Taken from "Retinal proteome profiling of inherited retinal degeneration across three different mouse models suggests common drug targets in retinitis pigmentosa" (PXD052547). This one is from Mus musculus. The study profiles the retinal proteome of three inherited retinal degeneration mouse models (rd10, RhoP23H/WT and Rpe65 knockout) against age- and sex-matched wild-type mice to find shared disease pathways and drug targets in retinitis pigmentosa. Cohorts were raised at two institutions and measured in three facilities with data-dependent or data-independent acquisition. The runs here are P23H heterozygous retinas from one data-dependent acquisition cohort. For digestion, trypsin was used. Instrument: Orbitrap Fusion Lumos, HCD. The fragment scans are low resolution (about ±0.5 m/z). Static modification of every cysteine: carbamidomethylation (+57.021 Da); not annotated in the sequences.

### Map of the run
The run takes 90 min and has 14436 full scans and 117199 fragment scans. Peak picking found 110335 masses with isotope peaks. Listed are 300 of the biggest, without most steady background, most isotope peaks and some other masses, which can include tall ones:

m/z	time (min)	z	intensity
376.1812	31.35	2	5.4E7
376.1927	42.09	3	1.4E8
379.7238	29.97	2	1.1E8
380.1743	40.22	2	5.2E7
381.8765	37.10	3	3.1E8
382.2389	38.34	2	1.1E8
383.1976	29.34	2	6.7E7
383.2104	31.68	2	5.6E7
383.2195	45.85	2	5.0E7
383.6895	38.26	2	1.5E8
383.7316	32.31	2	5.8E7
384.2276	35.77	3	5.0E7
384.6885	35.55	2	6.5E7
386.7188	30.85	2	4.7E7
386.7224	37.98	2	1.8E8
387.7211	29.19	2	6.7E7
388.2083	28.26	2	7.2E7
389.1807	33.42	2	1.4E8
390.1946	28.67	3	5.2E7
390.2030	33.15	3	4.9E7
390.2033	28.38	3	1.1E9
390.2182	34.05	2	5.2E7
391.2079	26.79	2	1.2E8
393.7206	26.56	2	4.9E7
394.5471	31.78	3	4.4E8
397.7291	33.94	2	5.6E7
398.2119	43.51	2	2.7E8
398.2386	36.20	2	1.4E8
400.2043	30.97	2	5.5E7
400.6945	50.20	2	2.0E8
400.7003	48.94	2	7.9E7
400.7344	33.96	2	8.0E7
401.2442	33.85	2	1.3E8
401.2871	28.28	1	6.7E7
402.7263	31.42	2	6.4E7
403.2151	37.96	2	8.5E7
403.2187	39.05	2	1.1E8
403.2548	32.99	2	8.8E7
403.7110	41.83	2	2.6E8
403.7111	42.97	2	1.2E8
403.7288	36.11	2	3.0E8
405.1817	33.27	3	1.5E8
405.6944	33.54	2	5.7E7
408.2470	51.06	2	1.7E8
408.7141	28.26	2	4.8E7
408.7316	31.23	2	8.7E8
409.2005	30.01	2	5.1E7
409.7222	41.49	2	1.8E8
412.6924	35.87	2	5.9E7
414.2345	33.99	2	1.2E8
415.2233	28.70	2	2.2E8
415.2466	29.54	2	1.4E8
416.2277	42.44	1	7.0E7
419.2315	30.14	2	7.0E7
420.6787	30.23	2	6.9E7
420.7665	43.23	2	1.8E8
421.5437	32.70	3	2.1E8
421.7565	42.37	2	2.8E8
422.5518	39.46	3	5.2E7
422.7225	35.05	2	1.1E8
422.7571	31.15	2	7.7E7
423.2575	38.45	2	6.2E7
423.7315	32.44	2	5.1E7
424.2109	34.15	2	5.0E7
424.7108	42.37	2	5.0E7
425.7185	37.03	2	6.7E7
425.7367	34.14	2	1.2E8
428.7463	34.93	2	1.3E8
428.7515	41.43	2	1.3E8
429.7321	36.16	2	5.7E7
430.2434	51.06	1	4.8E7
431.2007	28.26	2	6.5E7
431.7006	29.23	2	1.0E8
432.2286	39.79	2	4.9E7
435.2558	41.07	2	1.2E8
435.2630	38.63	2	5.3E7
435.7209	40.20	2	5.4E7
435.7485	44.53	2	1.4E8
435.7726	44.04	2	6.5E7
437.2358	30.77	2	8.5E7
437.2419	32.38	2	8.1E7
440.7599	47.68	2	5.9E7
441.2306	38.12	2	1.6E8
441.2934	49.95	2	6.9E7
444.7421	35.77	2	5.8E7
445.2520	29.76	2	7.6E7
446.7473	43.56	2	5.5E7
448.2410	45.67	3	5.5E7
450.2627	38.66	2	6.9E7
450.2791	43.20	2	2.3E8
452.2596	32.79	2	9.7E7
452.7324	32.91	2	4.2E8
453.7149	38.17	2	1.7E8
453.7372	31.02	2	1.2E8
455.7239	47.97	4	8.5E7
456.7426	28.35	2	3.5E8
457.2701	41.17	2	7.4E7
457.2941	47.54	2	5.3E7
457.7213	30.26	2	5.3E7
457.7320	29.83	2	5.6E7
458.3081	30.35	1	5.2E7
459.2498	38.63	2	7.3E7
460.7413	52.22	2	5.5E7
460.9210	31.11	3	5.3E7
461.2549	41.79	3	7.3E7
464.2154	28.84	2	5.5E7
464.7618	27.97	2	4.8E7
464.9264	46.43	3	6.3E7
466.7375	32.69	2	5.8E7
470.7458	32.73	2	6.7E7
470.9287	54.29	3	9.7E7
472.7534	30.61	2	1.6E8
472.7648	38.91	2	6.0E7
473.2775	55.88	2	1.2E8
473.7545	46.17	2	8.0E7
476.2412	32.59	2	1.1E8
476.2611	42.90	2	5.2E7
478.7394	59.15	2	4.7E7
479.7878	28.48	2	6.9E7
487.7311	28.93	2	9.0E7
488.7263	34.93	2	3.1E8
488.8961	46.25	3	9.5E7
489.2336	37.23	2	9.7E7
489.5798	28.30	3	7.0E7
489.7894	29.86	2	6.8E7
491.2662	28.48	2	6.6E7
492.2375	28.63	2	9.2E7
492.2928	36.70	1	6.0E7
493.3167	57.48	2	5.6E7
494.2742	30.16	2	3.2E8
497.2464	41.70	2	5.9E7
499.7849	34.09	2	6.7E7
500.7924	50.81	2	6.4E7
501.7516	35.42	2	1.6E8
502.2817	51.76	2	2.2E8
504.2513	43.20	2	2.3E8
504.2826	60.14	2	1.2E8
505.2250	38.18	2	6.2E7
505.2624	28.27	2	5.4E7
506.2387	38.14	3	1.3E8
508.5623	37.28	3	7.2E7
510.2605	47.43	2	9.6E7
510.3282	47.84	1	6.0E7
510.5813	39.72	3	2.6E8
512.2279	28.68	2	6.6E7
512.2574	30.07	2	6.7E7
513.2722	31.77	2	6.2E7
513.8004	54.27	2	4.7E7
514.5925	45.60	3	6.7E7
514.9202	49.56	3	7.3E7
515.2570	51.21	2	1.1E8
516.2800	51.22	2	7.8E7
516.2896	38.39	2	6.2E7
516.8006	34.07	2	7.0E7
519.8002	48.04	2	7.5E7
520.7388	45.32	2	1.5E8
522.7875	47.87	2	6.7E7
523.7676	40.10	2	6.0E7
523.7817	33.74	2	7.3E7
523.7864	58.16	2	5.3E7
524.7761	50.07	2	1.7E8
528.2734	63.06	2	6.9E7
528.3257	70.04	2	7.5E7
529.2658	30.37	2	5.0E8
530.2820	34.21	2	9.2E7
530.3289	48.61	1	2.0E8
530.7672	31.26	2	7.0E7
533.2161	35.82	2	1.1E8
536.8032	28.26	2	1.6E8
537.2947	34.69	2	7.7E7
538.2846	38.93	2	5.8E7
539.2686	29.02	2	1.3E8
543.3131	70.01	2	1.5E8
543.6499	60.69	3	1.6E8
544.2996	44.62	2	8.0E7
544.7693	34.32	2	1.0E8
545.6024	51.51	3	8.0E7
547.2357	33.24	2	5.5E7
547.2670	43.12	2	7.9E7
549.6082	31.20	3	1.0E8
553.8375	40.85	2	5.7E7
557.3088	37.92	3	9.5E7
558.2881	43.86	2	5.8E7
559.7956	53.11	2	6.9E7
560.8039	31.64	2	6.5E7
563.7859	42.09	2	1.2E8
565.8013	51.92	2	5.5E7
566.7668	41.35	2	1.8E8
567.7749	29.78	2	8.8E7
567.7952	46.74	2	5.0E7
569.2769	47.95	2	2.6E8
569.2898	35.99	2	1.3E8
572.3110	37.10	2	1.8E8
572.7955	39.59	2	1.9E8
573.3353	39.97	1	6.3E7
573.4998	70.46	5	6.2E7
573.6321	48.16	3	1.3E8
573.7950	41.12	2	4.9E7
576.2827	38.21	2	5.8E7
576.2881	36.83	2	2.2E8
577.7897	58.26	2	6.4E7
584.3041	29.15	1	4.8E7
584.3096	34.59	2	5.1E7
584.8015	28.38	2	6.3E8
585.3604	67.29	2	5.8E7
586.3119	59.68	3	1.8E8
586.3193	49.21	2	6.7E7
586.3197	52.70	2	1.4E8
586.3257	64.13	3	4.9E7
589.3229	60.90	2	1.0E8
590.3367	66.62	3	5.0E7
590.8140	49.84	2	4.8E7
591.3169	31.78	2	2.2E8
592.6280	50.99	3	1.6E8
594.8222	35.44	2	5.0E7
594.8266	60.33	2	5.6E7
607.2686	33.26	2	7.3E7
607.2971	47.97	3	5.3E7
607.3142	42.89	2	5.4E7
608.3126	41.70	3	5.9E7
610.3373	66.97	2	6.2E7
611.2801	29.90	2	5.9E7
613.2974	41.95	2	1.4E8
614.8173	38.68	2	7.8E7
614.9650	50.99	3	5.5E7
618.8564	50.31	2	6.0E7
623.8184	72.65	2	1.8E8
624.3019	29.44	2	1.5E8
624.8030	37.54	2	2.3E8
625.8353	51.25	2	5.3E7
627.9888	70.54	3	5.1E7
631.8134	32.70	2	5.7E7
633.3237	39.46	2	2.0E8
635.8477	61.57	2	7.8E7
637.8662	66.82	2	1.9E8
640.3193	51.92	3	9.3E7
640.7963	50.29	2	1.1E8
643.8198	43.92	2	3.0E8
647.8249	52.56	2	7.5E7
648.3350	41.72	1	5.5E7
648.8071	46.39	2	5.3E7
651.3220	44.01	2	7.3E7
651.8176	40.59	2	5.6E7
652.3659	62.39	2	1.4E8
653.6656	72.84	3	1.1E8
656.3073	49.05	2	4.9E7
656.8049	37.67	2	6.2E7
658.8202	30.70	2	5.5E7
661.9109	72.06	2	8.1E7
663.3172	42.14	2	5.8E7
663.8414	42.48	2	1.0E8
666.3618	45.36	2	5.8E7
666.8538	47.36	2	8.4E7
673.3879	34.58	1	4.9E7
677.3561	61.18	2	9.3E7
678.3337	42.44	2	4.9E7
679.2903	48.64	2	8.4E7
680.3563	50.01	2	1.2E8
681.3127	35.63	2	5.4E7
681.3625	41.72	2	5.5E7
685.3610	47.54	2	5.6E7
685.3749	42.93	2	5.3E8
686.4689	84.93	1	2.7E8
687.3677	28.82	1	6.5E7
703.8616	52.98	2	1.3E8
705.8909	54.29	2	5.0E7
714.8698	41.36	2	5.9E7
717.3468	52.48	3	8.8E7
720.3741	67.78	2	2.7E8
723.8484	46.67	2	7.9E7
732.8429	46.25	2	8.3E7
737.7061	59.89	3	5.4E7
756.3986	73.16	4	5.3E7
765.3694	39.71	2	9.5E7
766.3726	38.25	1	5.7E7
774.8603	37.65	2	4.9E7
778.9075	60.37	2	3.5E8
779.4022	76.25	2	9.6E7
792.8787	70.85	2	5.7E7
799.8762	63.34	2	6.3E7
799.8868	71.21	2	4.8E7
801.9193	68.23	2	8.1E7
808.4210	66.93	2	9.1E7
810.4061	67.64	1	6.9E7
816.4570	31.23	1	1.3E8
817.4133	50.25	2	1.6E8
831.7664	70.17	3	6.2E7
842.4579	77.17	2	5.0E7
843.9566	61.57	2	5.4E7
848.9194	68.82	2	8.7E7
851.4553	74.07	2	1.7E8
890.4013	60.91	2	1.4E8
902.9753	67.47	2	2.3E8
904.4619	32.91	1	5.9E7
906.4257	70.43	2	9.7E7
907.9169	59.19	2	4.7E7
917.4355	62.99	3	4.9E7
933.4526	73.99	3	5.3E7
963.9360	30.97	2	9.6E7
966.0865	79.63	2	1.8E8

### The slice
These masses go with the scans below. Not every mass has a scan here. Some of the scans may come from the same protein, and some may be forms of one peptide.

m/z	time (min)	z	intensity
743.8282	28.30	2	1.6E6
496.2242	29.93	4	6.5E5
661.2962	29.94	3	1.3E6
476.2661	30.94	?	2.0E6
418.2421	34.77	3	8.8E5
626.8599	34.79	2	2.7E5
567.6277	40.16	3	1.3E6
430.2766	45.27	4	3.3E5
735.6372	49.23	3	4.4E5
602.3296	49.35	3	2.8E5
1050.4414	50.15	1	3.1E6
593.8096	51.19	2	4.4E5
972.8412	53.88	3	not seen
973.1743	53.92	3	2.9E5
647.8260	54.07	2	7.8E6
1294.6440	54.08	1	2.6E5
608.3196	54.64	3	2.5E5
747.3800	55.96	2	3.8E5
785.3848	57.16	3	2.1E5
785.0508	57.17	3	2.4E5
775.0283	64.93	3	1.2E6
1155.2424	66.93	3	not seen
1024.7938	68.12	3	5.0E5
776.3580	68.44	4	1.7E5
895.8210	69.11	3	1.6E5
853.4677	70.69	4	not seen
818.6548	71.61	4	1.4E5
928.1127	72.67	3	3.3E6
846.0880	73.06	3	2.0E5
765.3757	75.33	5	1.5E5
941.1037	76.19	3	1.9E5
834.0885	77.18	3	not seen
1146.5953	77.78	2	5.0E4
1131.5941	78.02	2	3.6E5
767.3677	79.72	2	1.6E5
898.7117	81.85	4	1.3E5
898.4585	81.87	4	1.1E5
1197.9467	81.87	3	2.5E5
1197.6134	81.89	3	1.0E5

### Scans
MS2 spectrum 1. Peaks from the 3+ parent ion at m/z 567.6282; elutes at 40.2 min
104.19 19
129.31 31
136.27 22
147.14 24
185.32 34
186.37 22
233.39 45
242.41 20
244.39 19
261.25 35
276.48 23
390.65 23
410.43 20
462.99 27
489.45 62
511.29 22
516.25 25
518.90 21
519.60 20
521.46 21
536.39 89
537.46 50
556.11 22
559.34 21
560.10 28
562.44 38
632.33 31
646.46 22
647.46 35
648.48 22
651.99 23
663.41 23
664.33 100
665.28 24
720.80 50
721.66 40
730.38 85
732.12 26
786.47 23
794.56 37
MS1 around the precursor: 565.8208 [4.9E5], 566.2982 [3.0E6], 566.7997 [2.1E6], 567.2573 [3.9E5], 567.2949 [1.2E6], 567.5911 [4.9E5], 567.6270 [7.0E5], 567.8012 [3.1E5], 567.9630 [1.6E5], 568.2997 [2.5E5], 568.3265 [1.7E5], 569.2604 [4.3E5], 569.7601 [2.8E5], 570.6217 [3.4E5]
Peptide: QLKPMEINPEM[Oxidation]LNK
Estimated confidence: tentative, 60%
From: Ubiquitin carboxyl-terminal hydrolase isozyme L1 (Uchl1, Q9R0P9), if the peptide is right
Interpreted peaks:
ion	m/z
y1	147.14
y2	261.25
y4	521.46
y12 2+	730.38
b11 2+	664.33
b12 2+	720.80
immonium M	104.19

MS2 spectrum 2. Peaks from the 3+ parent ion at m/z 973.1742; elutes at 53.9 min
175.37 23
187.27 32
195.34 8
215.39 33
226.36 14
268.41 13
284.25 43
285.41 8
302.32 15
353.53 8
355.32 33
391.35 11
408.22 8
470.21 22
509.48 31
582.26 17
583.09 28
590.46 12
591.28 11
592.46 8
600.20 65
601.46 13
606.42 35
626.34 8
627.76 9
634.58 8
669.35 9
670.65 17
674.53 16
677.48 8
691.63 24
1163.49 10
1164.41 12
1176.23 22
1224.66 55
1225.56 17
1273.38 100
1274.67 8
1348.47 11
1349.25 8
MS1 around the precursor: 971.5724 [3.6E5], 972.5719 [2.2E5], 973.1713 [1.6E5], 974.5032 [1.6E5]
Peptide: DVSAPPPVSKPPAPTQPSPQ[Deamidated]PQIPCPAR
Estimated confidence: speculative, 30%
Could also be: DVSAPPPVSKPPAPTQPSPQPQ[Deamidated]IPCPAR, speculative, 30%; DVSAPPPVSKPPAPTQ[Deamidated]PSPQPQIPCPAR, speculative, 20%
Too few site-determining ions to place the modification firmly.
From: Pyruvate dehydrogenase protein X component, mitochondrial (Pdhx, Q8BKZ9), if the peptide is right
Interpreted peaks, assuming the first:
ion	m/z
y1	175.37
y5	600.20
y10	1164.41
y10 2+	583.09
y11 2+	626.34
y22 2+	1176.23
y23 2+	1224.66
y24 2+	1273.38
b2	215.39
b3	302.32
b5	470.21
y5-H2O	582.26
b4-H2O	355.32
a2	187.27
b3-H2O or b6 2+	284.25

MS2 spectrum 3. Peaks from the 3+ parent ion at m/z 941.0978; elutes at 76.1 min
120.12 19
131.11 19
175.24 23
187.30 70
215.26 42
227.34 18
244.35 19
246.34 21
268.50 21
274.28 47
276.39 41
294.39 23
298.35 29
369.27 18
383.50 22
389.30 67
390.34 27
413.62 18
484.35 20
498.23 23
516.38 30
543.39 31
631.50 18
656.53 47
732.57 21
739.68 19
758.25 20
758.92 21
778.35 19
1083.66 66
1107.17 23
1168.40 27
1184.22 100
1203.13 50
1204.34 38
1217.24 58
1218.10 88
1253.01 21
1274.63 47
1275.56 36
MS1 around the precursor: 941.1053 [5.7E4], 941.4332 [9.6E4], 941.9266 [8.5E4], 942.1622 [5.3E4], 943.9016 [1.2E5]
Peptide: not identified

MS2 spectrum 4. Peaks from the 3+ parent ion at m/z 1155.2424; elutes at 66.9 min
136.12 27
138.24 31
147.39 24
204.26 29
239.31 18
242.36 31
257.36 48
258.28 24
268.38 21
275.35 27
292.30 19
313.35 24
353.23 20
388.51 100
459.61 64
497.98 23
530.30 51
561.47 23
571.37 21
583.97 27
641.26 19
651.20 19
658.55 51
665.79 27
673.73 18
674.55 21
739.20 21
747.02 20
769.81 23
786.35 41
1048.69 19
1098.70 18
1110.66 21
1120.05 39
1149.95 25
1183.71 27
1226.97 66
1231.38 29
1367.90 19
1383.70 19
Peptide: QLQEQHYQQYMQQLYQVQLAQQQAALQK isolated at M+1
Estimated confidence: tentative, 45%
Could also be: QLQEQHYQQYMQQ[Deamidated]LYQVQLAQQQAALQK, speculative, 10%; QLQEQHYQQYMQQLYQ[Deamidated]VQLAQQQAALQK, speculative, 10%; QLQEQHYQQYMQ[Deamidated]QLYQVQLAQQQAALQK, speculative, 10%
From: Golgi resident protein GCP60 (Acbd3, Q8BMP6), if the peptide is right
Interpreted peaks, assuming the first:
ion	m/z
y1	147.39
y2	275.35
y2 2+	138.24
y3	388.51
y4	459.61
y5	530.30
y6	658.55
y7	786.35
y10	1098.70
y11	1226.97
b2	242.36
b9	1183.71
y2-H2O	257.36
b3-NH3	353.23
immonium Y	136.12

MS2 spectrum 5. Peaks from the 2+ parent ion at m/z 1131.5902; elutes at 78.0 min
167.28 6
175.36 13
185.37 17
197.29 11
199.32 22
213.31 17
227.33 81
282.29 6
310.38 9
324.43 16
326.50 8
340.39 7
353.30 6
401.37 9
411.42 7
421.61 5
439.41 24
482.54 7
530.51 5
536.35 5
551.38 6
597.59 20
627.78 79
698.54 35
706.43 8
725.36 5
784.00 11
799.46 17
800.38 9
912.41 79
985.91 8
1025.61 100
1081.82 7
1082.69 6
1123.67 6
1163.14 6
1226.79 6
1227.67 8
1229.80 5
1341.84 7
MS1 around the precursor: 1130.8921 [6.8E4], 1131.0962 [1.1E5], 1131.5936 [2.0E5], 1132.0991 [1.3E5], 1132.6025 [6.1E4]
Peptide: VLPEPPSAEDQ[Deamidated]LWTAPELLR
Estimated confidence: tentative, 60%
Could also be: VLPEPPSAEDQLWTAPELLR isolated at M+1, speculative, 25%
A deamidated peptide is hard to tell from a heavier isotope of the unmodified one.
From: Retinal guanylyl cyclase 1 (Gucy2e, P52785), if the peptide is right
Interpreted peaks, assuming the first:
ion	m/z
y1	175.36
y3	401.37
y4	530.51
y5	627.78
y6	698.54
y7	799.46
y8	985.91
y10	1227.67
y16 2+	912.41
y18 2+	1025.61
b2	213.31
b3	310.38
b4	439.41
b5	536.35
y9-NH3	1081.82
b4-H2O	421.61
a2	185.37
a3	282.29
a4	411.42
y7 13C	800.38
y9-NH3 13C	1082.69

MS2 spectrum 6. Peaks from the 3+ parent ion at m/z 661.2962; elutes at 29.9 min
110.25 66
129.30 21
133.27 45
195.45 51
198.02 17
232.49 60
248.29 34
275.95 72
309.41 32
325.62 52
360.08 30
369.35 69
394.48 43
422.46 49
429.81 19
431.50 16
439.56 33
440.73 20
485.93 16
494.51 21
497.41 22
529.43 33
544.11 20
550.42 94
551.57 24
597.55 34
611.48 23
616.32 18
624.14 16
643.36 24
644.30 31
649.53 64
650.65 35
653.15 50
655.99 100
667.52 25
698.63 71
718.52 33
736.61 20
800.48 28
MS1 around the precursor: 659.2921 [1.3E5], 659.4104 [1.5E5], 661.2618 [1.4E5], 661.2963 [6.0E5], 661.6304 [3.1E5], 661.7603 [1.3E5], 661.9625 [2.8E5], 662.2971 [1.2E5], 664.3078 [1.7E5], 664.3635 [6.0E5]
Peptide: HGNIQVSCVECSNQHGR
Estimated confidence: firm, 99%
From: DmX-like protein 2 (Dmxl2, Q8BPN8)
Interpreted peaks:
ion	m/z
y2	232.49
y3	369.35
y4	497.41
y5	611.48
y6	698.63
y8 2+	494.51
y9 2+	544.11
y10 2+	624.14
y11 2+	667.52
b2	195.45
b3	309.41
b4	422.46
b5	550.42
b5 2+	275.95
b6	649.53
b6 2+	325.62
b7	736.61
immonium H	110.25
b5 13C	551.57
b6 13C	650.65

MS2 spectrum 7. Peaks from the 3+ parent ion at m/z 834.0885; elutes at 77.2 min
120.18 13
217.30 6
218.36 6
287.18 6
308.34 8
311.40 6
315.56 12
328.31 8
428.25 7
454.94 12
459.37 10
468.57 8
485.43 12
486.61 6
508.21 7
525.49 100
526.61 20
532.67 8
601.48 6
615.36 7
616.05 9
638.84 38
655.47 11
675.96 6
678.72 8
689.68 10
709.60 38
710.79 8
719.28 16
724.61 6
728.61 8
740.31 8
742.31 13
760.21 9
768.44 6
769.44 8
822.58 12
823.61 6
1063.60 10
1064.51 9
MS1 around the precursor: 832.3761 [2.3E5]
Peptide: HGPDTFFNFPGCSAAAIALPPIAK isolated at M+1
Estimated confidence: fair, 75%
Could also be: HGPDTFFN[Deamidated]FPGCSAAAIALPPIAK, speculative, 15%
A deamidated peptide is hard to tell from a heavier isotope of the unmodified one.
From: Neurobeachin (Nbea, Q9EPN1)
Interpreted peaks, assuming the first:
ion	m/z
y2	218.36
y5	525.49
y7	709.60
y8	822.58
y15 2+	719.28
b5	508.21
b6	655.47
b6 2+	328.31
b9	1063.60
b12 2+	689.68
b14 2+	768.44
immonium F	120.18
y5 13C	526.61
y7 13C	710.79
y8 13C	823.61

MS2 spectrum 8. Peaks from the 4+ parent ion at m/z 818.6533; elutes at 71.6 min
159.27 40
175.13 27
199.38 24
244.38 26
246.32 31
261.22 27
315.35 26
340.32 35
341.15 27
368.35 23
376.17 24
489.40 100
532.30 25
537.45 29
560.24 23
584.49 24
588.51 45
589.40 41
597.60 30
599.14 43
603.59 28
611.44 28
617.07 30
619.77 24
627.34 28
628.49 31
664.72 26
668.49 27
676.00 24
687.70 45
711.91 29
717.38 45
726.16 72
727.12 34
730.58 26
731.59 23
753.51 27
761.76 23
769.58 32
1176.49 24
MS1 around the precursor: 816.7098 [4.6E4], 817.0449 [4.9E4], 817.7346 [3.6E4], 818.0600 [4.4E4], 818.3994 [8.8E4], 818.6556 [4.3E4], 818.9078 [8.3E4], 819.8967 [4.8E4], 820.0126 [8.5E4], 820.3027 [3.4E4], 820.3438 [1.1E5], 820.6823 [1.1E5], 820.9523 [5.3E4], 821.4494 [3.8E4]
Peptide: LNDHFPLVVWQTGSGTQTNMNVN[Deamidated]EVISNR
Estimated confidence: speculative, 30%
Could also be: LNDHFPLVVWQTGSGTQTNMN[Deamidated]VNEVISNR, speculative, 20%; LNDHFPLVVWQTGSGTQTNMNVNEVISNR isolated at M+1, speculative, 15%; LNDHFPLVVWQTGSGTQTN[Deamidated]MNVNEVISNR, speculative, 5%
From: Fumarate hydratase, mitochondrial (Fh, P97807), if the peptide is right
Interpreted peaks, assuming the first:
ion	m/z
y1	175.13
y3	376.17
y4	489.40
y5	588.51
y6	717.38
y10	1176.49
b5	627.34
b10 2+	611.44
b12 2+	726.16
immonium W	159.27

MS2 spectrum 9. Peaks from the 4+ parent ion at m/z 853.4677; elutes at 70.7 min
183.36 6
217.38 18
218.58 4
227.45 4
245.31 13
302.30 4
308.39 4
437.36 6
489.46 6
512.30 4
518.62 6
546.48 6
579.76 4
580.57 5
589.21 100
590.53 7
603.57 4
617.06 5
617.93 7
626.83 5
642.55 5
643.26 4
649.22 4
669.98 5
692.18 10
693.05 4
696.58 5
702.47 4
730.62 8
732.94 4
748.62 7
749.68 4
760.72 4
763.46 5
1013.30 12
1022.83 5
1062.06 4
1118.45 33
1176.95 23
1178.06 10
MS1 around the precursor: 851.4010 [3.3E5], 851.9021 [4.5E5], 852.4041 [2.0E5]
Peptide: KLPPLPSLTSQPHQVLASEPIPFSDLQQVSR isolated at M+1
Estimated confidence: speculative, 35%
Could also be: KLPPLPSLTSQ[Deamidated]PHQVLASEPIPFSDLQQVSR, speculative, 25%; KLPPLPSLTSQPHQ[Deamidated]VLASEPIPFSDLQQVSR, speculative, 20%
From: Ragulator complex protein LAMTOR1 (Lamtor1, Q9CQ22), if the peptide is right
Interpreted peaks, assuming the first:
ion	m/z
y4	489.46
y6	730.62
y10	1176.95
y10 2+	589.21
y2-NH3 or y4 2+	245.31
y10 13C	1178.06

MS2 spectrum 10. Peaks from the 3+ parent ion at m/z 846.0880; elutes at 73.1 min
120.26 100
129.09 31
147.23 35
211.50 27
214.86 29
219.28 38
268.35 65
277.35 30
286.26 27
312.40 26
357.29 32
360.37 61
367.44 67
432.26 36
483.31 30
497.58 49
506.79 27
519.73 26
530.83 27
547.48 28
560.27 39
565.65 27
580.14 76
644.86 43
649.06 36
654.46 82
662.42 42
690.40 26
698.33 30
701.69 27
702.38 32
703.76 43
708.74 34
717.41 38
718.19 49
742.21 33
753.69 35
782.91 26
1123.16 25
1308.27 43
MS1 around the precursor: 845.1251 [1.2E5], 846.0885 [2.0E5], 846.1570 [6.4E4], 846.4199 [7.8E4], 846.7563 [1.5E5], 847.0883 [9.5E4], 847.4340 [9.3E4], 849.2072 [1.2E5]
Peptide: QLADHLGFEFFEASAK[Carbamyl]DNINVK
Estimated confidence: speculative, 35%
From: Ras-related protein Rab-3A (Rab3a, P63011), if the peptide is right
Interpreted peaks:
ion	m/z
y1	147.23
y3	360.37
y6	702.38
y19 3+	742.21
b4 2+	214.86
b5	565.65
b10 2+	580.14
b12 2+	718.19
b13 2+	753.69
y1-H2O	129.09
b5-H2O	547.48
immonium F	120.26

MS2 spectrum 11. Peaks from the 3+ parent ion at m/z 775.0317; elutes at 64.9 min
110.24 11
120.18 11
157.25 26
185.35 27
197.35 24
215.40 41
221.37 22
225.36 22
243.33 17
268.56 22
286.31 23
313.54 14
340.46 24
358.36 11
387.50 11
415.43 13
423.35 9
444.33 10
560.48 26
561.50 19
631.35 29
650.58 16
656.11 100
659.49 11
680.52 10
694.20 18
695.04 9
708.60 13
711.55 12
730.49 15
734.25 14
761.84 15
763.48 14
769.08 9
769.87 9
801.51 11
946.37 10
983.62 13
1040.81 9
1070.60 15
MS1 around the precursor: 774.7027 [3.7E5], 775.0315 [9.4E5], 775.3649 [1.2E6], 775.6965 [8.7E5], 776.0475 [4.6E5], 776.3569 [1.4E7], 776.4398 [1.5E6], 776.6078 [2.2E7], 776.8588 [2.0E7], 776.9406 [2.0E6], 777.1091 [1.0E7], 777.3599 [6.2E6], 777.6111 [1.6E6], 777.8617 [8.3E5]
Peptide: ELDPTNMTYITN[Deamidated]QAAVHFEK
Estimated confidence: tentative, 45%
Could also be: ELDPTNMTYITNQ[Deamidated]AAVHFEK, speculative, 35%; ELDPTN[Deamidated]MTYITNQAAVHFEK, speculative, 5%
Too few site-determining ions to place the modification firmly.
From: Stress-induced-phosphoprotein 1 (Stip1, Q60864)
Interpreted peaks, assuming the first:
ion	m/z
y3	423.35
y4	560.48
y5	659.49
y6	730.49
y12 2+	711.55
y17 2+	983.62
y17 3+	656.11
b2	243.33
b3	358.36
b2-H2O	225.36
a2	215.40
b13 2+ or y13 2+	761.84
y7 or b7	801.51
immonium H	110.24
immonium F	120.18

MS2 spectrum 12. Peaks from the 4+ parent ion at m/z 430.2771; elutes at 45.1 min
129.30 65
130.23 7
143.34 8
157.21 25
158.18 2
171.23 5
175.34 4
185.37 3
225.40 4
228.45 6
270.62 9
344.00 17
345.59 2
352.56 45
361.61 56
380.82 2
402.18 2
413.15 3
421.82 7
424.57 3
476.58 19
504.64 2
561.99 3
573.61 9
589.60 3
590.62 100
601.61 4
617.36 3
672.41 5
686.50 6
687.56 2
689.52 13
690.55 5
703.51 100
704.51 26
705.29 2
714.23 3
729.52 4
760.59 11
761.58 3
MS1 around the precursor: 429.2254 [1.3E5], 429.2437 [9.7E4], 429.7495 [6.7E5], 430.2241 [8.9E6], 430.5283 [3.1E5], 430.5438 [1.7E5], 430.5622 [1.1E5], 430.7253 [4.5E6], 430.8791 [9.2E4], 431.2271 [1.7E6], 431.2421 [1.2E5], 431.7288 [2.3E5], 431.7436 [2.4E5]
Peptide: FITDLLVKVKTISLK
Estimated confidence: good, 85%
From: Olfactory receptor (Or4b1b, Q8VGN8)
Interpreted peaks:
ion	m/z
y6	689.52
y13 2+	729.52
b5	590.62
b6	703.51
b6 2+	352.56
y1-H2O	129.30
y6 13C	690.55
b6 13C	704.51

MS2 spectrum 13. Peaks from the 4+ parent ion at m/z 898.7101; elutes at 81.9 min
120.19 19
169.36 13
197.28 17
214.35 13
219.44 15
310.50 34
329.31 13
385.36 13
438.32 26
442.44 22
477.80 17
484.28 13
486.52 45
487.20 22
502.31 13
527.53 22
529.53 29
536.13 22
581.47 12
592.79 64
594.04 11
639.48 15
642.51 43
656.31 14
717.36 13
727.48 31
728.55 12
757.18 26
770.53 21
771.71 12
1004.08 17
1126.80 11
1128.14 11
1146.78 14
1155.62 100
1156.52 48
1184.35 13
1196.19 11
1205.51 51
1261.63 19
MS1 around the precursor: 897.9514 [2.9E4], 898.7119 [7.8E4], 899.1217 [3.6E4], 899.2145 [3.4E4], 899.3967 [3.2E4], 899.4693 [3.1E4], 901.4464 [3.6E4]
Peptide: QLSPTEAFPVLVGDMDNSGSLN[Deamidated]AQVIHQLSPGLR
Estimated confidence: speculative, 35%
Could also be: QLSPTEAFPVLVGDMDNSGSLNAQ[Deamidated]VIHQLSPGLR, speculative, 25%; QLSPTEAFPVLVGDMDNSGSLNAQVIHQ[Deamidated]LSPGLR, speculative, 10%; QLSPTEAFPVLVGDMDN[Deamidated]SGSLNAQVIHQLSPGLR, speculative, 10%
Too few site-determining ions to place the modification firmly.
From: Mitochondrial import receptor subunit TOM40 homolog (Tomm40, Q9QYA2)
Interpreted peaks, assuming the first:
ion	m/z
y4	442.44
y5	529.53
y6	642.51
y7	770.53
y19 2+	1004.08
y23 2+	1205.51
y24 2+	1261.63
b3	329.31
b5	527.53
b6	656.31
b7	727.48
b9 2+	486.52
b10 2+	536.13
y22-H2O 2+	1146.78
y23-H2O 2+	1196.19
b6-NH3	639.48
a2	214.35
y22 2+ or y33 3+	1155.62
immonium F	120.19
b7 13C	728.55
y7 13C	771.71

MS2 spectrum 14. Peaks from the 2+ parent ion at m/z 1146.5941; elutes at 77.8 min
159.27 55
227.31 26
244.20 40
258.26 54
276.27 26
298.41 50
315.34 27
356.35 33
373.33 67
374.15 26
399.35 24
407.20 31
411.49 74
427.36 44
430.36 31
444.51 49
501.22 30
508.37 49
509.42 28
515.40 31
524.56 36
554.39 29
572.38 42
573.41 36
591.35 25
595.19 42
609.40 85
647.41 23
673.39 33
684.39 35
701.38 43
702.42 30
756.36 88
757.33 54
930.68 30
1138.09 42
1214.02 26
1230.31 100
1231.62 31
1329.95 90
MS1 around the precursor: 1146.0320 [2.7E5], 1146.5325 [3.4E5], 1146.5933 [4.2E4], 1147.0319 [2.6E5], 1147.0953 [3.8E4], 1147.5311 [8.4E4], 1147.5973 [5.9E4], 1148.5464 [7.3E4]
Peptide: PAELLAQEAGVALVPWGCPGTR
Estimated confidence: good, 90%
From: Retinal guanylyl cyclase 1 (Gucy2e, P52785)
Interpreted peaks:
ion	m/z
y2	276.27
y4	430.36
y6	647.41
y8	930.68
y11	1214.02
b3	298.41
b4	411.49
b5	524.56
y3-H2O	315.34
immonium W	159.27

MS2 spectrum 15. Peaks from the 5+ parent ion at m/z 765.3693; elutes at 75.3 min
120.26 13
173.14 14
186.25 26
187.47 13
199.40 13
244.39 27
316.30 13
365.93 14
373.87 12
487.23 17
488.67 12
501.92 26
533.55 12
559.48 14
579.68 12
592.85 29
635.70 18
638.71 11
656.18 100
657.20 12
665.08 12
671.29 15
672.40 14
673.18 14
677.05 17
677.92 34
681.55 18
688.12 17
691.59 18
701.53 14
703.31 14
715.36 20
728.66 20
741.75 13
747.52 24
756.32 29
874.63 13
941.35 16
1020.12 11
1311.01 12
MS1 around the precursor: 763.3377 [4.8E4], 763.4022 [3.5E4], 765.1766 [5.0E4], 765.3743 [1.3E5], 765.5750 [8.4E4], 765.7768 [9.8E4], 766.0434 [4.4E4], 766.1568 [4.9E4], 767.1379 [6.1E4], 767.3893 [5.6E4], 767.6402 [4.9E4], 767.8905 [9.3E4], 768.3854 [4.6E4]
Peptide: NVCLWDTLISPGN[Deamidated]SLIHGFTCHDHGATVLQYAPK
Estimated confidence: speculative, 35%
Could also be: NVCLWDTLISPGNSLIHGFTCHDHGATVLQYAPK isolated at M+1, speculative, 15%
From: DmX-like protein 2 (Dmxl2, Q8BPN8), if the peptide is right
Interpreted peaks, assuming the first:
ion	m/z
y11 2+	592.85
y18 2+	1020.12
y26 3+	941.35
b4	487.23
b8 2+	501.92
y6-H2O	701.53
b5-NH3	656.18
a2	186.25
y2 or b4 2+	244.39
y24 3+ or b23-H2O 3+	874.63
y24 2+ or b23-H2O 2+	1311.01
immonium F	120.26
b5-NH3 13C	657.20

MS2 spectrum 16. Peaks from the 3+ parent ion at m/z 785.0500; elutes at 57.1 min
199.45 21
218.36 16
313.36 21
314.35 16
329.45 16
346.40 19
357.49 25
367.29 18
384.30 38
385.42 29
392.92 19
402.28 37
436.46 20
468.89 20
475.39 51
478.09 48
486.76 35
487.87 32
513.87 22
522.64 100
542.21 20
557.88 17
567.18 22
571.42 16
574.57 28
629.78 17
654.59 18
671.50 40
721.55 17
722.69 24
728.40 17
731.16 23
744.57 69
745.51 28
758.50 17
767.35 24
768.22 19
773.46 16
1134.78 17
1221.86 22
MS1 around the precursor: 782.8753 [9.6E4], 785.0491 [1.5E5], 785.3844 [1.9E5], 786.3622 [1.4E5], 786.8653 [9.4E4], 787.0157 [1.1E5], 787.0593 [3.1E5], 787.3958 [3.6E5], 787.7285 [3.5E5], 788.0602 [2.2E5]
Peptide: QTTAPATMSTAASGTTMGLVEQAK
Estimated confidence: good, 90%
From: Calcium/calmodulin-dependent protein kinase type II subunit beta (Camk2b, P28652)
Interpreted peaks:
ion	m/z
y2	218.36
y3	346.40
y4	475.39
y5	574.57
y7	744.57
y11	1134.78
y12	1221.86
b4	402.28
b7	671.50
b12 2+	567.18
b3-H2O	313.36
b4-H2O	384.30
b12-H2O 2+	557.88
b16-H2O 2+	731.16
y7 13C	745.51

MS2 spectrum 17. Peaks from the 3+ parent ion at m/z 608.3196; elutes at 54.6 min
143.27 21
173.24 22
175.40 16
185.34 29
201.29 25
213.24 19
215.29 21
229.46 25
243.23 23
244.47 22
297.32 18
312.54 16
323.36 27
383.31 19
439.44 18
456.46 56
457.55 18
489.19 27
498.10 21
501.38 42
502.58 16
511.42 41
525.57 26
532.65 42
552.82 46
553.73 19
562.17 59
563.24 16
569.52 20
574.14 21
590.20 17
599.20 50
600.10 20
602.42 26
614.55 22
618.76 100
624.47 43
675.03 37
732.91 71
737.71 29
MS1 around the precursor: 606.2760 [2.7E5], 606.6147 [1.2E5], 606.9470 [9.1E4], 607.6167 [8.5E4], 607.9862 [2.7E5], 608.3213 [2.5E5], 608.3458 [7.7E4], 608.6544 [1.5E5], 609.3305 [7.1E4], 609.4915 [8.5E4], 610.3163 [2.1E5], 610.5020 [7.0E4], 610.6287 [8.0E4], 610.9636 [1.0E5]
Peptide: ETQDLIEQGALLQAHR isolated at M+1
Estimated confidence: tentative, 55%
Could also be: ETQDLIEQ[Deamidated]GALLQAHR, speculative, 30%
A deamidated peptide is hard to tell from a heavier isotope of the unmodified one.
From: Exocyst complex component 3 (Exoc3, Q6KAR6)
Interpreted peaks, assuming the first:
ion	m/z
y1	175.40
y3	383.31
y4	511.42
y5	624.47
y6	737.71
y10 2+	562.17
y11 2+	618.76
y12 2+	675.03
b2-H2O	213.24
p-H2O 3+	602.42

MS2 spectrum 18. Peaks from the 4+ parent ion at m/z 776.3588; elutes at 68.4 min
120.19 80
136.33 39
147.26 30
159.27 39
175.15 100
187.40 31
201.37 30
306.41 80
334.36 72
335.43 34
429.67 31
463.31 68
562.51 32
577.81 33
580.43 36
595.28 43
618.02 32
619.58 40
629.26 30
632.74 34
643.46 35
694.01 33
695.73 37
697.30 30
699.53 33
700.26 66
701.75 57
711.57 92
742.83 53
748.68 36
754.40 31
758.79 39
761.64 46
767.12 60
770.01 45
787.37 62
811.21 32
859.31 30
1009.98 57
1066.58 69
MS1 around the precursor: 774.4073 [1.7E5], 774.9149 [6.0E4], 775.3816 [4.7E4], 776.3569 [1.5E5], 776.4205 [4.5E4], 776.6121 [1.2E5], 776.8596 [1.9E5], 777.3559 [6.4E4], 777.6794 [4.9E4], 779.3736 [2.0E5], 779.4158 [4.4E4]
Peptide: GHEGPVWQVAWAHPMYGN[Deamidated]ILASCSYDR
Estimated confidence: tentative, 40%
Could also be: GHEGPVWQ[Deamidated]VAWAHPMYGNILASCSYDR, speculative, 15%; GHEGPVWQVAWAHPMYGNILASCSYDR isolated at M+1, speculative, 10%
From: Protein SEC13 homolog (Sec13, Q9D1M0), if the peptide is right
Interpreted peaks, assuming the first:
ion	m/z
y1	175.15
y5	700.26
y6	787.37
y11 2+	629.26
y16 3+	619.58
b18 2+	1009.98
b19 2+	1066.58
b19 3+	711.57
immonium Y	136.33
immonium W	159.27

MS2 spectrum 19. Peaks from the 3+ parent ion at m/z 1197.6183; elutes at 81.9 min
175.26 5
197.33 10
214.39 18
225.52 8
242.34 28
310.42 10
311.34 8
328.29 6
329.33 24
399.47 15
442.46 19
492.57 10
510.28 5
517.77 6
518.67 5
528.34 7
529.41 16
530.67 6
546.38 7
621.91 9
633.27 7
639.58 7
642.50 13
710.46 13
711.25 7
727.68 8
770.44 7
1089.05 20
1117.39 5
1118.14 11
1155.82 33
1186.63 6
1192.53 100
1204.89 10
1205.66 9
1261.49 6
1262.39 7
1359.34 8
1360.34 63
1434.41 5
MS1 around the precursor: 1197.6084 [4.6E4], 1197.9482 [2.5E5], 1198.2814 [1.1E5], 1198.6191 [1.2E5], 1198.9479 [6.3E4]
Peptide: QLSPTEAFPVLVGDMDNSGSLNAQVIHQLSPGLR
Estimated confidence: good, 90%
From: Mitochondrial import receptor subunit TOM40 homolog (Tomm40, Q9QYA2)
Interpreted peaks:
ion	m/z
y1	175.26
y4	442.46
y5	529.41
y6	642.50
y23 2+	1204.89
y24 2+	1261.49
y26 2+	1359.34
y32 3+	1117.39
b2	242.34
b3	329.33
y3-NH3	328.29
b6-NH3	639.58
b7-NH3	710.46
a2	214.39

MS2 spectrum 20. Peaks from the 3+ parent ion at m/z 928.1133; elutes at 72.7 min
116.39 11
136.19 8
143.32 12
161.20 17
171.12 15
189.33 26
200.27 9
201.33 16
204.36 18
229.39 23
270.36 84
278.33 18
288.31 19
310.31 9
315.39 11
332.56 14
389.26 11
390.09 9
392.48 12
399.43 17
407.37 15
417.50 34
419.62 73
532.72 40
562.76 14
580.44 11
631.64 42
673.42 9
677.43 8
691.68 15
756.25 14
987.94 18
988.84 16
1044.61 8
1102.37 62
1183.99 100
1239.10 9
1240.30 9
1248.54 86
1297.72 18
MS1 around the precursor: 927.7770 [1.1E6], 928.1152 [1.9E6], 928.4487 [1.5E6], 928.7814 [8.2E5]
Peptide: STVEYNIFEGMECHGSPLVVISQGK isolated at M+1
Estimated confidence: tentative, 45%
Could also be: STVEYN[Deamidated]IFEGMECHGSPLVVISQGK, tentative, 40%
A deamidated peptide is hard to tell from a heavier isotope of the unmodified one.
From: Dihydropyrimidinase-related protein 1 (Crmp1, P97427)
Interpreted peaks, assuming the first:
ion	m/z
y2	204.36
y3	332.56
y4	419.62
y5	532.72
y6	631.64
y13 2+	691.68
y14 2+	756.25
y19 2+	1044.61
b2	189.33
b3	288.31
b4	417.50
b5	580.44
y3-NH3	315.39
b3-H2O	270.36
b4-H2O	399.43
b6-NH3	677.43
a2	161.20
immonium Y	136.19

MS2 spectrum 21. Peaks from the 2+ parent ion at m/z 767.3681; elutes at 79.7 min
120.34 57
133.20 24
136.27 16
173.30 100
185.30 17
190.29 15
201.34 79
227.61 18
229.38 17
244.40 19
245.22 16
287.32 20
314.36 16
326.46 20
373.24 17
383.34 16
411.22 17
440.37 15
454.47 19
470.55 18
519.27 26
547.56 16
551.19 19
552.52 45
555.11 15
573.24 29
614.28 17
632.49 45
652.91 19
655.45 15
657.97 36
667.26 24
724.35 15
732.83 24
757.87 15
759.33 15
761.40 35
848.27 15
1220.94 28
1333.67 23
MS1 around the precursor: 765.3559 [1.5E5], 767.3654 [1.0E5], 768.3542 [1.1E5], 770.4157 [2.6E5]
Peptide: TVLDSGISELMTHM
Estimated confidence: firm, 99%
From: Alpha-crystallin A chain (Cryaa, P24622)
Interpreted peaks:
ion	m/z
y2	287.32
y4	519.27
y5	632.49
y6	761.40
y7	848.27
y12	1333.67
b2	201.34
b3	314.36
b6	573.24
y5-H2O	614.28
b4-H2O	411.22
a2	173.30

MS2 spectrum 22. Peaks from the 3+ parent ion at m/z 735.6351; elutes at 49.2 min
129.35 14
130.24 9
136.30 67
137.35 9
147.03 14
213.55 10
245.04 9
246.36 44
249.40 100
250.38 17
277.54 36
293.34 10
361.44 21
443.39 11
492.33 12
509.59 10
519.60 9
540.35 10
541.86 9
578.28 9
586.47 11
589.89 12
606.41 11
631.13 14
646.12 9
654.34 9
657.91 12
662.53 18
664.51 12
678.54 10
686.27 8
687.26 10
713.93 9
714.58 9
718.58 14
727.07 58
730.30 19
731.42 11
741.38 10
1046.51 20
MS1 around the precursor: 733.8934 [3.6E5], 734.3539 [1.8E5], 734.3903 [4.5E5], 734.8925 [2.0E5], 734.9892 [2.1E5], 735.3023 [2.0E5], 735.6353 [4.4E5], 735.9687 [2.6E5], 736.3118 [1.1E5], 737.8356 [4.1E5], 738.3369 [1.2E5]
Peptide: IYEGMMHSSCQQEMMDVK isolated at M+1
Estimated confidence: fair, 65%
Could also be: IYEGMMHSSCQQ[Deamidated]EMMDVK, speculative, 15%; IYEGMMHSSCQ[Deamidated]QEMMDVK, speculative, 5%
From: Acyl-protein thioesterase 1 (Lypla1, P97823)
Interpreted peaks, assuming the first:
ion	m/z
y1	147.03
y2	246.36
y3	361.44
y4	492.33
b2	277.54
b12 2+	727.07
y5-NH3	606.41
b10-H2O 2+	589.89
a2	249.40
immonium Y	136.30

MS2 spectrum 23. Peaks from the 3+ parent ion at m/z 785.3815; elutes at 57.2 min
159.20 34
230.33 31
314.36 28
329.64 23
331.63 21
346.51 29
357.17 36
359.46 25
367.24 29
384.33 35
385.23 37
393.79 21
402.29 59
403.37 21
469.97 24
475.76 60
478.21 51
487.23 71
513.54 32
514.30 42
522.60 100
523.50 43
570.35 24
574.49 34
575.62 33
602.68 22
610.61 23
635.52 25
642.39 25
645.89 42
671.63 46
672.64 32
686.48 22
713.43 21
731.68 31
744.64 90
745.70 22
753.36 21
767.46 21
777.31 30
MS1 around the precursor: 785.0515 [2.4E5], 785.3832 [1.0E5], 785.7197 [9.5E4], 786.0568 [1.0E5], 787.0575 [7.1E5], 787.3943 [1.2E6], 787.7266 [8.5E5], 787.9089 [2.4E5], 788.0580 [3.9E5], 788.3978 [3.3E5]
Peptide: QTTAPATMSTAASGTTMGLVEQAK isolated at M+1
Estimated confidence: tentative, 50%
Could also be: Q[Deamidated]TTAPATMSTAASGTTMGLVEQAK, speculative, 10%
From: Calcium/calmodulin-dependent protein kinase type II subunit beta (Camk2b, P28652), if the peptide is right
Interpreted peaks, assuming the first:
ion	m/z
y3	346.51
y5	574.49
y7	744.64
b2	230.33
b4	402.29
b6	570.35
b7	671.63
b13 2+	610.61
y12-H2O 2+	602.68
b3-NH3	314.36
b4 13C	403.37
y7 13C	745.70

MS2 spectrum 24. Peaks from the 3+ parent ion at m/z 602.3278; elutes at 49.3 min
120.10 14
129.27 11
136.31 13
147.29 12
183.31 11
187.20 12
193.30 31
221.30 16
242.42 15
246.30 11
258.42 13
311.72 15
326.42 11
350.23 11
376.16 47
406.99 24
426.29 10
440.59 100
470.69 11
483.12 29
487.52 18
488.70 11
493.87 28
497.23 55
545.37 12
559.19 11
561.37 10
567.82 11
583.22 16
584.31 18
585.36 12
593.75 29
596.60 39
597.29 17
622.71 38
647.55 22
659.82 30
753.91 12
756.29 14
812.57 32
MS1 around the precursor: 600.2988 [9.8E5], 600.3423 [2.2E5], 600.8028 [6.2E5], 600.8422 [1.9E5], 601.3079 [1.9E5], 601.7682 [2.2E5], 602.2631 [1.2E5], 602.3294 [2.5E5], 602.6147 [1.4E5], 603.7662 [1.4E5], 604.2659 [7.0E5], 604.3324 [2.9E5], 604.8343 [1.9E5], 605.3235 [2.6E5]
Peptide: RAQEHQ[Deamidated]ELPLDLNLK
Estimated confidence: tentative, 55%
Could also be: RAQEHQELPLDLNLK isolated at M+1, tentative, 40%; RAQ[Deamidated]EHQELPLDLNLK, speculative, 5%
From: Retinal guanylyl cyclase 1 (Gucy2e, P52785)
Interpreted peaks, assuming the first:
ion	m/z
y1	147.29
y4	487.52
y7	812.57
y7 2+	406.99
b5 2+	311.72
b6 2+	376.16
b8 2+	497.23
b11 2+	659.82
y2-H2O	242.42
a1 or y1-H2O	129.27
b11 3+ or b7 2+	440.59
p-H2O 3+	596.60

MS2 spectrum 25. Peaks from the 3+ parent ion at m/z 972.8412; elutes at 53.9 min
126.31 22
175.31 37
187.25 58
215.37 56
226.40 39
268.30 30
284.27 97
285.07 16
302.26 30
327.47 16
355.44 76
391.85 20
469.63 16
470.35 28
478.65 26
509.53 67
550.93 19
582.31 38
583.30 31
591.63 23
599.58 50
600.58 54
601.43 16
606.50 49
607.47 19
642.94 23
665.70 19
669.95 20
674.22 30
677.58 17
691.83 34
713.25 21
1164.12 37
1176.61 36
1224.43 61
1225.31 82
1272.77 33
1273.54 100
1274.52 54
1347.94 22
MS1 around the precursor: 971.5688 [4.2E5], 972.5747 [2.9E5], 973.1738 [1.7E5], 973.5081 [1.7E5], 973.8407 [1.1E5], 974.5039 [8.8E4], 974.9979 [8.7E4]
Peptide: DVSAPPPVSKPPAPTQPSPQPQIPCPAR
Estimated confidence: good, 90%
From: Pyruvate dehydrogenase protein X component, mitochondrial (Pdhx, Q8BKZ9)
Interpreted peaks:
ion	m/z
y1	175.31
y5	600.58
y12	1347.94
y23 2+	1224.43
y24 2+	1272.77
b2	215.37
b3	302.26
b5	470.35
a2	187.25
b3-H2O or b6 2+	284.27
y5 13C	601.43

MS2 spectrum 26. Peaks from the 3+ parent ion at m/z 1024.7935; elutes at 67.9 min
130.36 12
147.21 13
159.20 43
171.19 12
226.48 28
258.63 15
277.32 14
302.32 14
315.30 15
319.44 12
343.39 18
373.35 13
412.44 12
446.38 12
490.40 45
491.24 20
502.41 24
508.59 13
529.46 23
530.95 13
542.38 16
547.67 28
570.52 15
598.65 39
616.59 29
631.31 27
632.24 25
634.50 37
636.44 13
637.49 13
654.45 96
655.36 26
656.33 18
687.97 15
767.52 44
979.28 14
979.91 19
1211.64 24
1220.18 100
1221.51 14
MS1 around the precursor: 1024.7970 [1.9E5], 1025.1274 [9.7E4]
Peptide: STSGPGM[Oxidation]PMNWPQFEEWN[Deamidated]PDLPHTTAK
Estimated confidence: tentative, 40%
Could also be: STSGPGM[Oxidation]PMN[Deamidated]WPQFEEWNPDLPHTTAK, speculative, 15%; STSGPGM[Oxidation]PMNWPQFEEWNPDLPHTTAK isolated at M+1, speculative, 10%; STSGPGM[Oxidation]PMNWPQ[Deamidated]FEEWNPDLPHTTAK, speculative, 10%
From: Protein kinase C and casein kinase substrate in neurons protein 1 (Pacsin1, Q61644), if the peptide is right
Interpreted peaks, assuming the first:
ion	m/z
y1	147.21
y3	319.44
y6	654.45
y7	767.52
y9	979.91
y9 2+	490.40
y20 2+	1220.18
b7	634.50
y3-NH3	302.32
y6-H2O	636.44
y6-NH3	637.49
b2-H2O	171.19
b4-H2O	315.30
b5-H2O	412.44
immonium W	159.20
y6 13C	655.36

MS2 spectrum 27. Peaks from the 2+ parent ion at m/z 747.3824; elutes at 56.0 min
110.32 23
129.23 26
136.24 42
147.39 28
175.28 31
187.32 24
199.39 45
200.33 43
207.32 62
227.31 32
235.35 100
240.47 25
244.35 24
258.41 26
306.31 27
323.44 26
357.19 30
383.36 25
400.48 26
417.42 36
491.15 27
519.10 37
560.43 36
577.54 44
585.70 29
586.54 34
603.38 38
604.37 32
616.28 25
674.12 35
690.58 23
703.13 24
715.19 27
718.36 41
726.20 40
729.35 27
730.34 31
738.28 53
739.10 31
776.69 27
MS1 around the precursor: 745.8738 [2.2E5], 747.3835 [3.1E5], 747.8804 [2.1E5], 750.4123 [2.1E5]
Peptide: AYAQQLTDWAK[Carbamyl]R
Estimated confidence: good, 90%
From: Protein kinase C and casein kinase substrate in neurons protein 1 (Pacsin1, Q61644)
Interpreted peaks:
ion	m/z
y1	175.28
y3	417.42
y4	603.38
y5	718.36
b2	235.35
b3	306.31
b7	776.69
y3-NH3	400.48
y11-H2O 2+	703.13
a2	207.32
p-H2O 2+	738.28
immonium Y	136.24

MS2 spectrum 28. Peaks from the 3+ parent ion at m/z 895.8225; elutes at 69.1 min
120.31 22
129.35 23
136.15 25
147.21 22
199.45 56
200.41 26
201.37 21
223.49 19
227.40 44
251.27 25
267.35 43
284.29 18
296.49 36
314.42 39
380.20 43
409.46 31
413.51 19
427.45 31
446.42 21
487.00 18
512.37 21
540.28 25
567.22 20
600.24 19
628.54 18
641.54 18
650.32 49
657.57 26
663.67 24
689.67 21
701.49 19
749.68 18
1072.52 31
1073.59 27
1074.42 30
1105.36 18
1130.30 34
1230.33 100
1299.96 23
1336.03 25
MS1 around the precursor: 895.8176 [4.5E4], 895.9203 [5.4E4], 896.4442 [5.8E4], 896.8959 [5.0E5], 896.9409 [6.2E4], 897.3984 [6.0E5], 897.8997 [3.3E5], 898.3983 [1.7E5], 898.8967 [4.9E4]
Peptide: ILSLICNNSSEKPTAQQLQILWK isolated at M+1
Estimated confidence: speculative, 20%
Could also be: ILSLICNNSSEKPTAQ[Deamidated]QLQILWK, speculative, 15%; ILSLICN[Deamidated]NSSEKPTAQQLQILWK, speculative, 10%; ILSLICNNSSEKPTAQQLQ[Deamidated]ILWK, speculative, 10%
From: Phospholipase A-2-activating protein (Plaa, P27612), if the peptide is right
Interpreted peaks, assuming the first:
ion	m/z
y1	147.21
y3	446.42
y11 2+	663.67
b2	227.40
b3	314.42
b4	427.45
b5	540.28
y1-H2O	129.35
b4-H2O	409.46
a2	199.45

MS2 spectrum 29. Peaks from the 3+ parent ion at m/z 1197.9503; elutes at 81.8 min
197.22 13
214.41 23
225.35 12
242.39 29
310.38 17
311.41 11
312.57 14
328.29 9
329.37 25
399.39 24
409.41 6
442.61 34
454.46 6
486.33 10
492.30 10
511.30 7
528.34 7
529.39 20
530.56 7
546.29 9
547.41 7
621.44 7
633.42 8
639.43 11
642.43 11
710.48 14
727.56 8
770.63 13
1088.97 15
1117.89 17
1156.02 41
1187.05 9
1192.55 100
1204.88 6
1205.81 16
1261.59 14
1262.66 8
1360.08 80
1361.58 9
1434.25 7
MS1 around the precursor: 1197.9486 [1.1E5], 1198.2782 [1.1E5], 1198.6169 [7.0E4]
Peptide: QLSPTEAFPVLVGDMDNSGSLN[Deamidated]AQVIHQLSPGLR
Estimated confidence: speculative, 25%
Could also be: QLSPTEAFPVLVGDMDNSGSLNAQ[Deamidated]VIHQLSPGLR, speculative, 25%; QLSPTEAFPVLVGDMDN[Deamidated]SGSLNAQVIHQLSPGLR, speculative, 20%; QLSPTEAFPVLVGDMDNSGSLNAQVIHQLSPGLR isolated at M+1, speculative, 5%
From: Mitochondrial import receptor subunit TOM40 homolog (Tomm40, Q9QYA2), if the peptide is right
Interpreted peaks, assuming the first:
ion	m/z
y4	442.61
y5	529.39
y6	642.43
y7	770.63
y8 2+	454.46
y22 2+	1156.02
y24 2+	1261.59
y26 2+	1360.08
y31 3+	1088.97
y32 3+	1117.89
b2	242.39
b3	329.37
b7	727.56
y3-NH3	328.29
b2-NH3	225.35
b4-NH3	409.41
b6-NH3	639.43
b7-NH3	710.48
a2	214.41
y5 13C	530.56

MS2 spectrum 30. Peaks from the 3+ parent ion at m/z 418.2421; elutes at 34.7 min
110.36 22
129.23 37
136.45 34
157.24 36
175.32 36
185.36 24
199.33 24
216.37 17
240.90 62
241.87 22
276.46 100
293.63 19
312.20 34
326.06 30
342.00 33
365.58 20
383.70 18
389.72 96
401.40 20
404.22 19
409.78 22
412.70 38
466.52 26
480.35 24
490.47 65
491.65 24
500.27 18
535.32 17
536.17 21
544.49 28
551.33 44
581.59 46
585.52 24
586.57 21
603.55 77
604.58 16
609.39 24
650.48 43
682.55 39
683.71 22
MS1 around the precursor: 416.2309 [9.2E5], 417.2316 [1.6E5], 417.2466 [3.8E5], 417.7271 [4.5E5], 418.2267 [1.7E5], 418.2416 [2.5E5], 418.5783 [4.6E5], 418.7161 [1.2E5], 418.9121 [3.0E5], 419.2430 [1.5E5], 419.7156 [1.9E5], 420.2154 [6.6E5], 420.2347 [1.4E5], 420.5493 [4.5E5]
Peptide: RAHDAVLTLTR
Estimated confidence: firm, 99%
From: Retinal guanylyl cyclase 1 (Gucy2e, P52785)
Interpreted peaks:
ion	m/z
y1	175.32
y4	490.47
y5	603.55
b4	480.35
b4 2+	240.90
b5	551.33
b6	650.48
b6 2+	326.06
y1-H2O	157.24
y5-H2O	585.52
a1	129.23
b5 2+ or y2	276.46
p-H2O 3+	412.70
immonium H	110.36
y4 13C	491.65
y5 13C	604.58

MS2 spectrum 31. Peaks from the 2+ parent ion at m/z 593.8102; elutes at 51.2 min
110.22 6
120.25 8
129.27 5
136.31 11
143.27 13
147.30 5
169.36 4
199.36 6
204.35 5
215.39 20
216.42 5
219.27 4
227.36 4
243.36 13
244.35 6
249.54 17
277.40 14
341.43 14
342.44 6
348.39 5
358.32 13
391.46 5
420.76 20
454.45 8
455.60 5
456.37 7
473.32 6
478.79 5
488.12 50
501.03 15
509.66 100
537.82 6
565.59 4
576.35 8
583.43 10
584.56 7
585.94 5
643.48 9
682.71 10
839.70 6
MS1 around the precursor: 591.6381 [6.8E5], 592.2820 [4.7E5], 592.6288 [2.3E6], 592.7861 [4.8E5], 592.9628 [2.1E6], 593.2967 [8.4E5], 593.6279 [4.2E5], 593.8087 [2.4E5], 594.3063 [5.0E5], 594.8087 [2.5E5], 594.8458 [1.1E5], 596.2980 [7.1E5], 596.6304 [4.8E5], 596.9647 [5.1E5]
Peptide: LEDFVEIHGK
Estimated confidence: firm, 99%
From: Alpha-crystallin A chain (Cryaa, P24622)
Interpreted peaks:
ion	m/z
y1	147.30
y2	204.35
y3	341.43
y4	454.45
y5	583.43
y6	682.71
b2	243.36
b3	358.32
y1-H2O	129.27
y5-H2O	565.59
a2	215.39
immonium H	110.22
immonium F	120.25

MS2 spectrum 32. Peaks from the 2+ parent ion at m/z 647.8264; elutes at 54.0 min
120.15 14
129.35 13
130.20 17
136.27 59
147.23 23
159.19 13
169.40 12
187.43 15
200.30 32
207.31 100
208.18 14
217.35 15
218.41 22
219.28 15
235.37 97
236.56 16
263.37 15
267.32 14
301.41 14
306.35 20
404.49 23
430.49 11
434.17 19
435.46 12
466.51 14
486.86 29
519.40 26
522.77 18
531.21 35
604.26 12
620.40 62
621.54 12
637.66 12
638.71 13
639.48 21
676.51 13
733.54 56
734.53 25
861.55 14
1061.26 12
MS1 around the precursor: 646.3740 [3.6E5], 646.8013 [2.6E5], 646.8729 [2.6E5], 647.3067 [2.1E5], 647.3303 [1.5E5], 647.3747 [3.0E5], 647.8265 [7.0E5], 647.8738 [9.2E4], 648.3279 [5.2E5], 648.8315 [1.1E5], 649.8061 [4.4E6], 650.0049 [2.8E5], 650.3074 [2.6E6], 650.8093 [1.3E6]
Against scan 27, the neutral mass is about 199.11 Da lighter. Shared peaks include scan 27's b2 and b3. Shifted by that mass: that scan's y3 to 218.41 (y2 here), y4 to 404.49 (y3 here), y5 to 519.40 (y4 here).
Peptide: AYAQQLTDWAK
Estimated confidence: firm, 99%
From: Protein kinase C and casein kinase substrate in neurons protein 1 (Pacsin1, Q61644)
Interpreted peaks:
ion	m/z
y1	147.23
y2	218.41
y3	404.49
y4	519.40
y5	620.40
y6	733.54
y7	861.55
y9 2+	531.21
b2	235.37
b3	306.35
b4	434.17
y1-H2O	129.35
y1-NH3	130.20
y2-H2O	200.30
b2-H2O	217.35
a2	207.31
immonium Y	136.27
immonium W	159.19
y5 13C	621.54
y6 13C	734.53

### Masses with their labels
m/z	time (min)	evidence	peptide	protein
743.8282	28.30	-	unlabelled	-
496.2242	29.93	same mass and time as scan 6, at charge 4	HGNIQVSCVECSNQHGR	Dmxl2
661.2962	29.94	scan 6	HGNIQVSCVECSNQHGR	Dmxl2
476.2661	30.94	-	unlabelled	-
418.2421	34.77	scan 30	RAHDAVLTLTR	Gucy2e
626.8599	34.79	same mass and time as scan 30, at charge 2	RAHDAVLTLTR	Gucy2e
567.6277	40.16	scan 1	QLKPMEINPEM[Oxidation]LNK (uncertain)	Uchl1, if the peptide is right
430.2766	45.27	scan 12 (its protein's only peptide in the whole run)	FITDLLVKVKTISLK	Or4b1b (rests on one peptide)
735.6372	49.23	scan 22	IYEGMMHSSCQQEMMDVK isolated at M+1 (modification uncertain)	Lypla1
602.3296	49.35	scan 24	RAQEHQ[Deamidated]ELPLDLNLK (modification uncertain)	Gucy2e
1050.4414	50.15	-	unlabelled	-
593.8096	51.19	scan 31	LEDFVEIHGK	Cryaa
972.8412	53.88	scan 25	DVSAPPPVSKPPAPTQPSPQPQIPCPAR	Pdhx
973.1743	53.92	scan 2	DVSAPPPVSKPPAPTQPSPQ[Deamidated]PQIPCPAR (only a guess)	Pdhx, if the peptide is right
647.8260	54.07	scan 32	AYAQQLTDWAK	Pacsin1
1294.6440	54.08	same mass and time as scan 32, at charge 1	AYAQQLTDWAK	Pacsin1
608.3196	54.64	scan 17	ETQDLIEQGALLQAHR isolated at M+1 (uncertain)	Exoc3
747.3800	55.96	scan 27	AYAQQLTDWAK[Carbamyl]R	Pacsin1
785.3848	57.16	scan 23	QTTAPATMSTAASGTTMGLVEQAK isolated at M+1 (uncertain)	Camk2b, if the peptide is right
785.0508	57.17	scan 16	QTTAPATMSTAASGTTMGLVEQAK	Camk2b
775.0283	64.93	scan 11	ELDPTNMTYITN[Deamidated]QAAVHFEK (site uncertain)	Stip1
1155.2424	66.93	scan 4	QLQEQHYQQYMQQLYQVQLAQQQAALQK isolated at M+1 (only a guess)	Acbd3, if the peptide is right
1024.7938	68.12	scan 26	STSGPGM[Oxidation]PMNWPQFEEWN[Deamidated]PDLPHTTAK (only a guess)	Pacsin1, if the peptide is right
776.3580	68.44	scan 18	GHEGPVWQVAWAHPMYGN[Deamidated]ILASCSYDR (only a guess)	Sec13, if the peptide is right
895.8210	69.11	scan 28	ILSLICNNSSEKPTAQQLQILWK isolated at M+1 (only a guess)	Plaa, if the peptide is right
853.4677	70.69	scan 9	KLPPLPSLTSQPHQVLASEPIPFSDLQQVSR isolated at M+1 (only a guess)	Lamtor1, if the peptide is right
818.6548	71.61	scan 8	LNDHFPLVVWQTGSGTQTNMNVN[Deamidated]EVISNR (only a guess)	Fh, if the peptide is right
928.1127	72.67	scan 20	STVEYNIFEGMECHGSPLVVISQGK isolated at M+1 (uncertain)	Crmp1
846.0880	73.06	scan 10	QLADHLGFEFFEASAK[Carbamyl]DNINVK (only a guess)	Rab3a, if the peptide is right
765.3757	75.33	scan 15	NVCLWDTLISPGN[Deamidated]SLIHGFTCHDHGATVLQYAPK (only a guess)	Dmxl2, if the peptide is right
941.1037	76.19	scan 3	unlabelled	-
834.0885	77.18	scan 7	HGPDTFFNFPGCSAAAIALPPIAK isolated at M+1 (uncertain)	Nbea
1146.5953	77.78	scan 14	PAELLAQEAGVALVPWGCPGTR	Gucy2e
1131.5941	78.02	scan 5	VLPEPPSAEDQ[Deamidated]LWTAPELLR (uncertain)	Gucy2e, if the peptide is right
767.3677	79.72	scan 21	TVLDSGISELMTHM	Cryaa
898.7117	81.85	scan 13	QLSPTEAFPVLVGDMDNSGSLN[Deamidated]AQVIHQLSPGLR (site uncertain)	Tomm40
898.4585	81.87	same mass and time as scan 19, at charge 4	QLSPTEAFPVLVGDMDNSGSLNAQVIHQLSPGLR	Tomm40
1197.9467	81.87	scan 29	QLSPTEAFPVLVGDMDNSGSLN[Deamidated]AQVIHQLSPGLR (only a guess)	Tomm40, if the peptide is right
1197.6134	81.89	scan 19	QLSPTEAFPVLVGDMDNSGSLNAQVIHQLSPGLR	Tomm40

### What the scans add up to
- Scans 14, 24 and 30: 3 peptides of Retinal guanylyl cyclase 1 (Gucy2e, P52785). These scans cover residues 138-159, 306-316 and 330-344 of its 1108 residues. Scan 5 may belong here too.
- Scans 21 and 31: 2 peptides of Alpha-crystallin A chain (Cryaa, P24622). These scans cover residues 55-68 and 113-122 of its 196 residues.
- Scans 27 and 32: 2 peptides of Protein kinase C and casein kinase substrate in neurons protein 1 (Pacsin1, Q61644). These scans cover residues 52-63 of its 441 residues. Scan 26 may belong here too.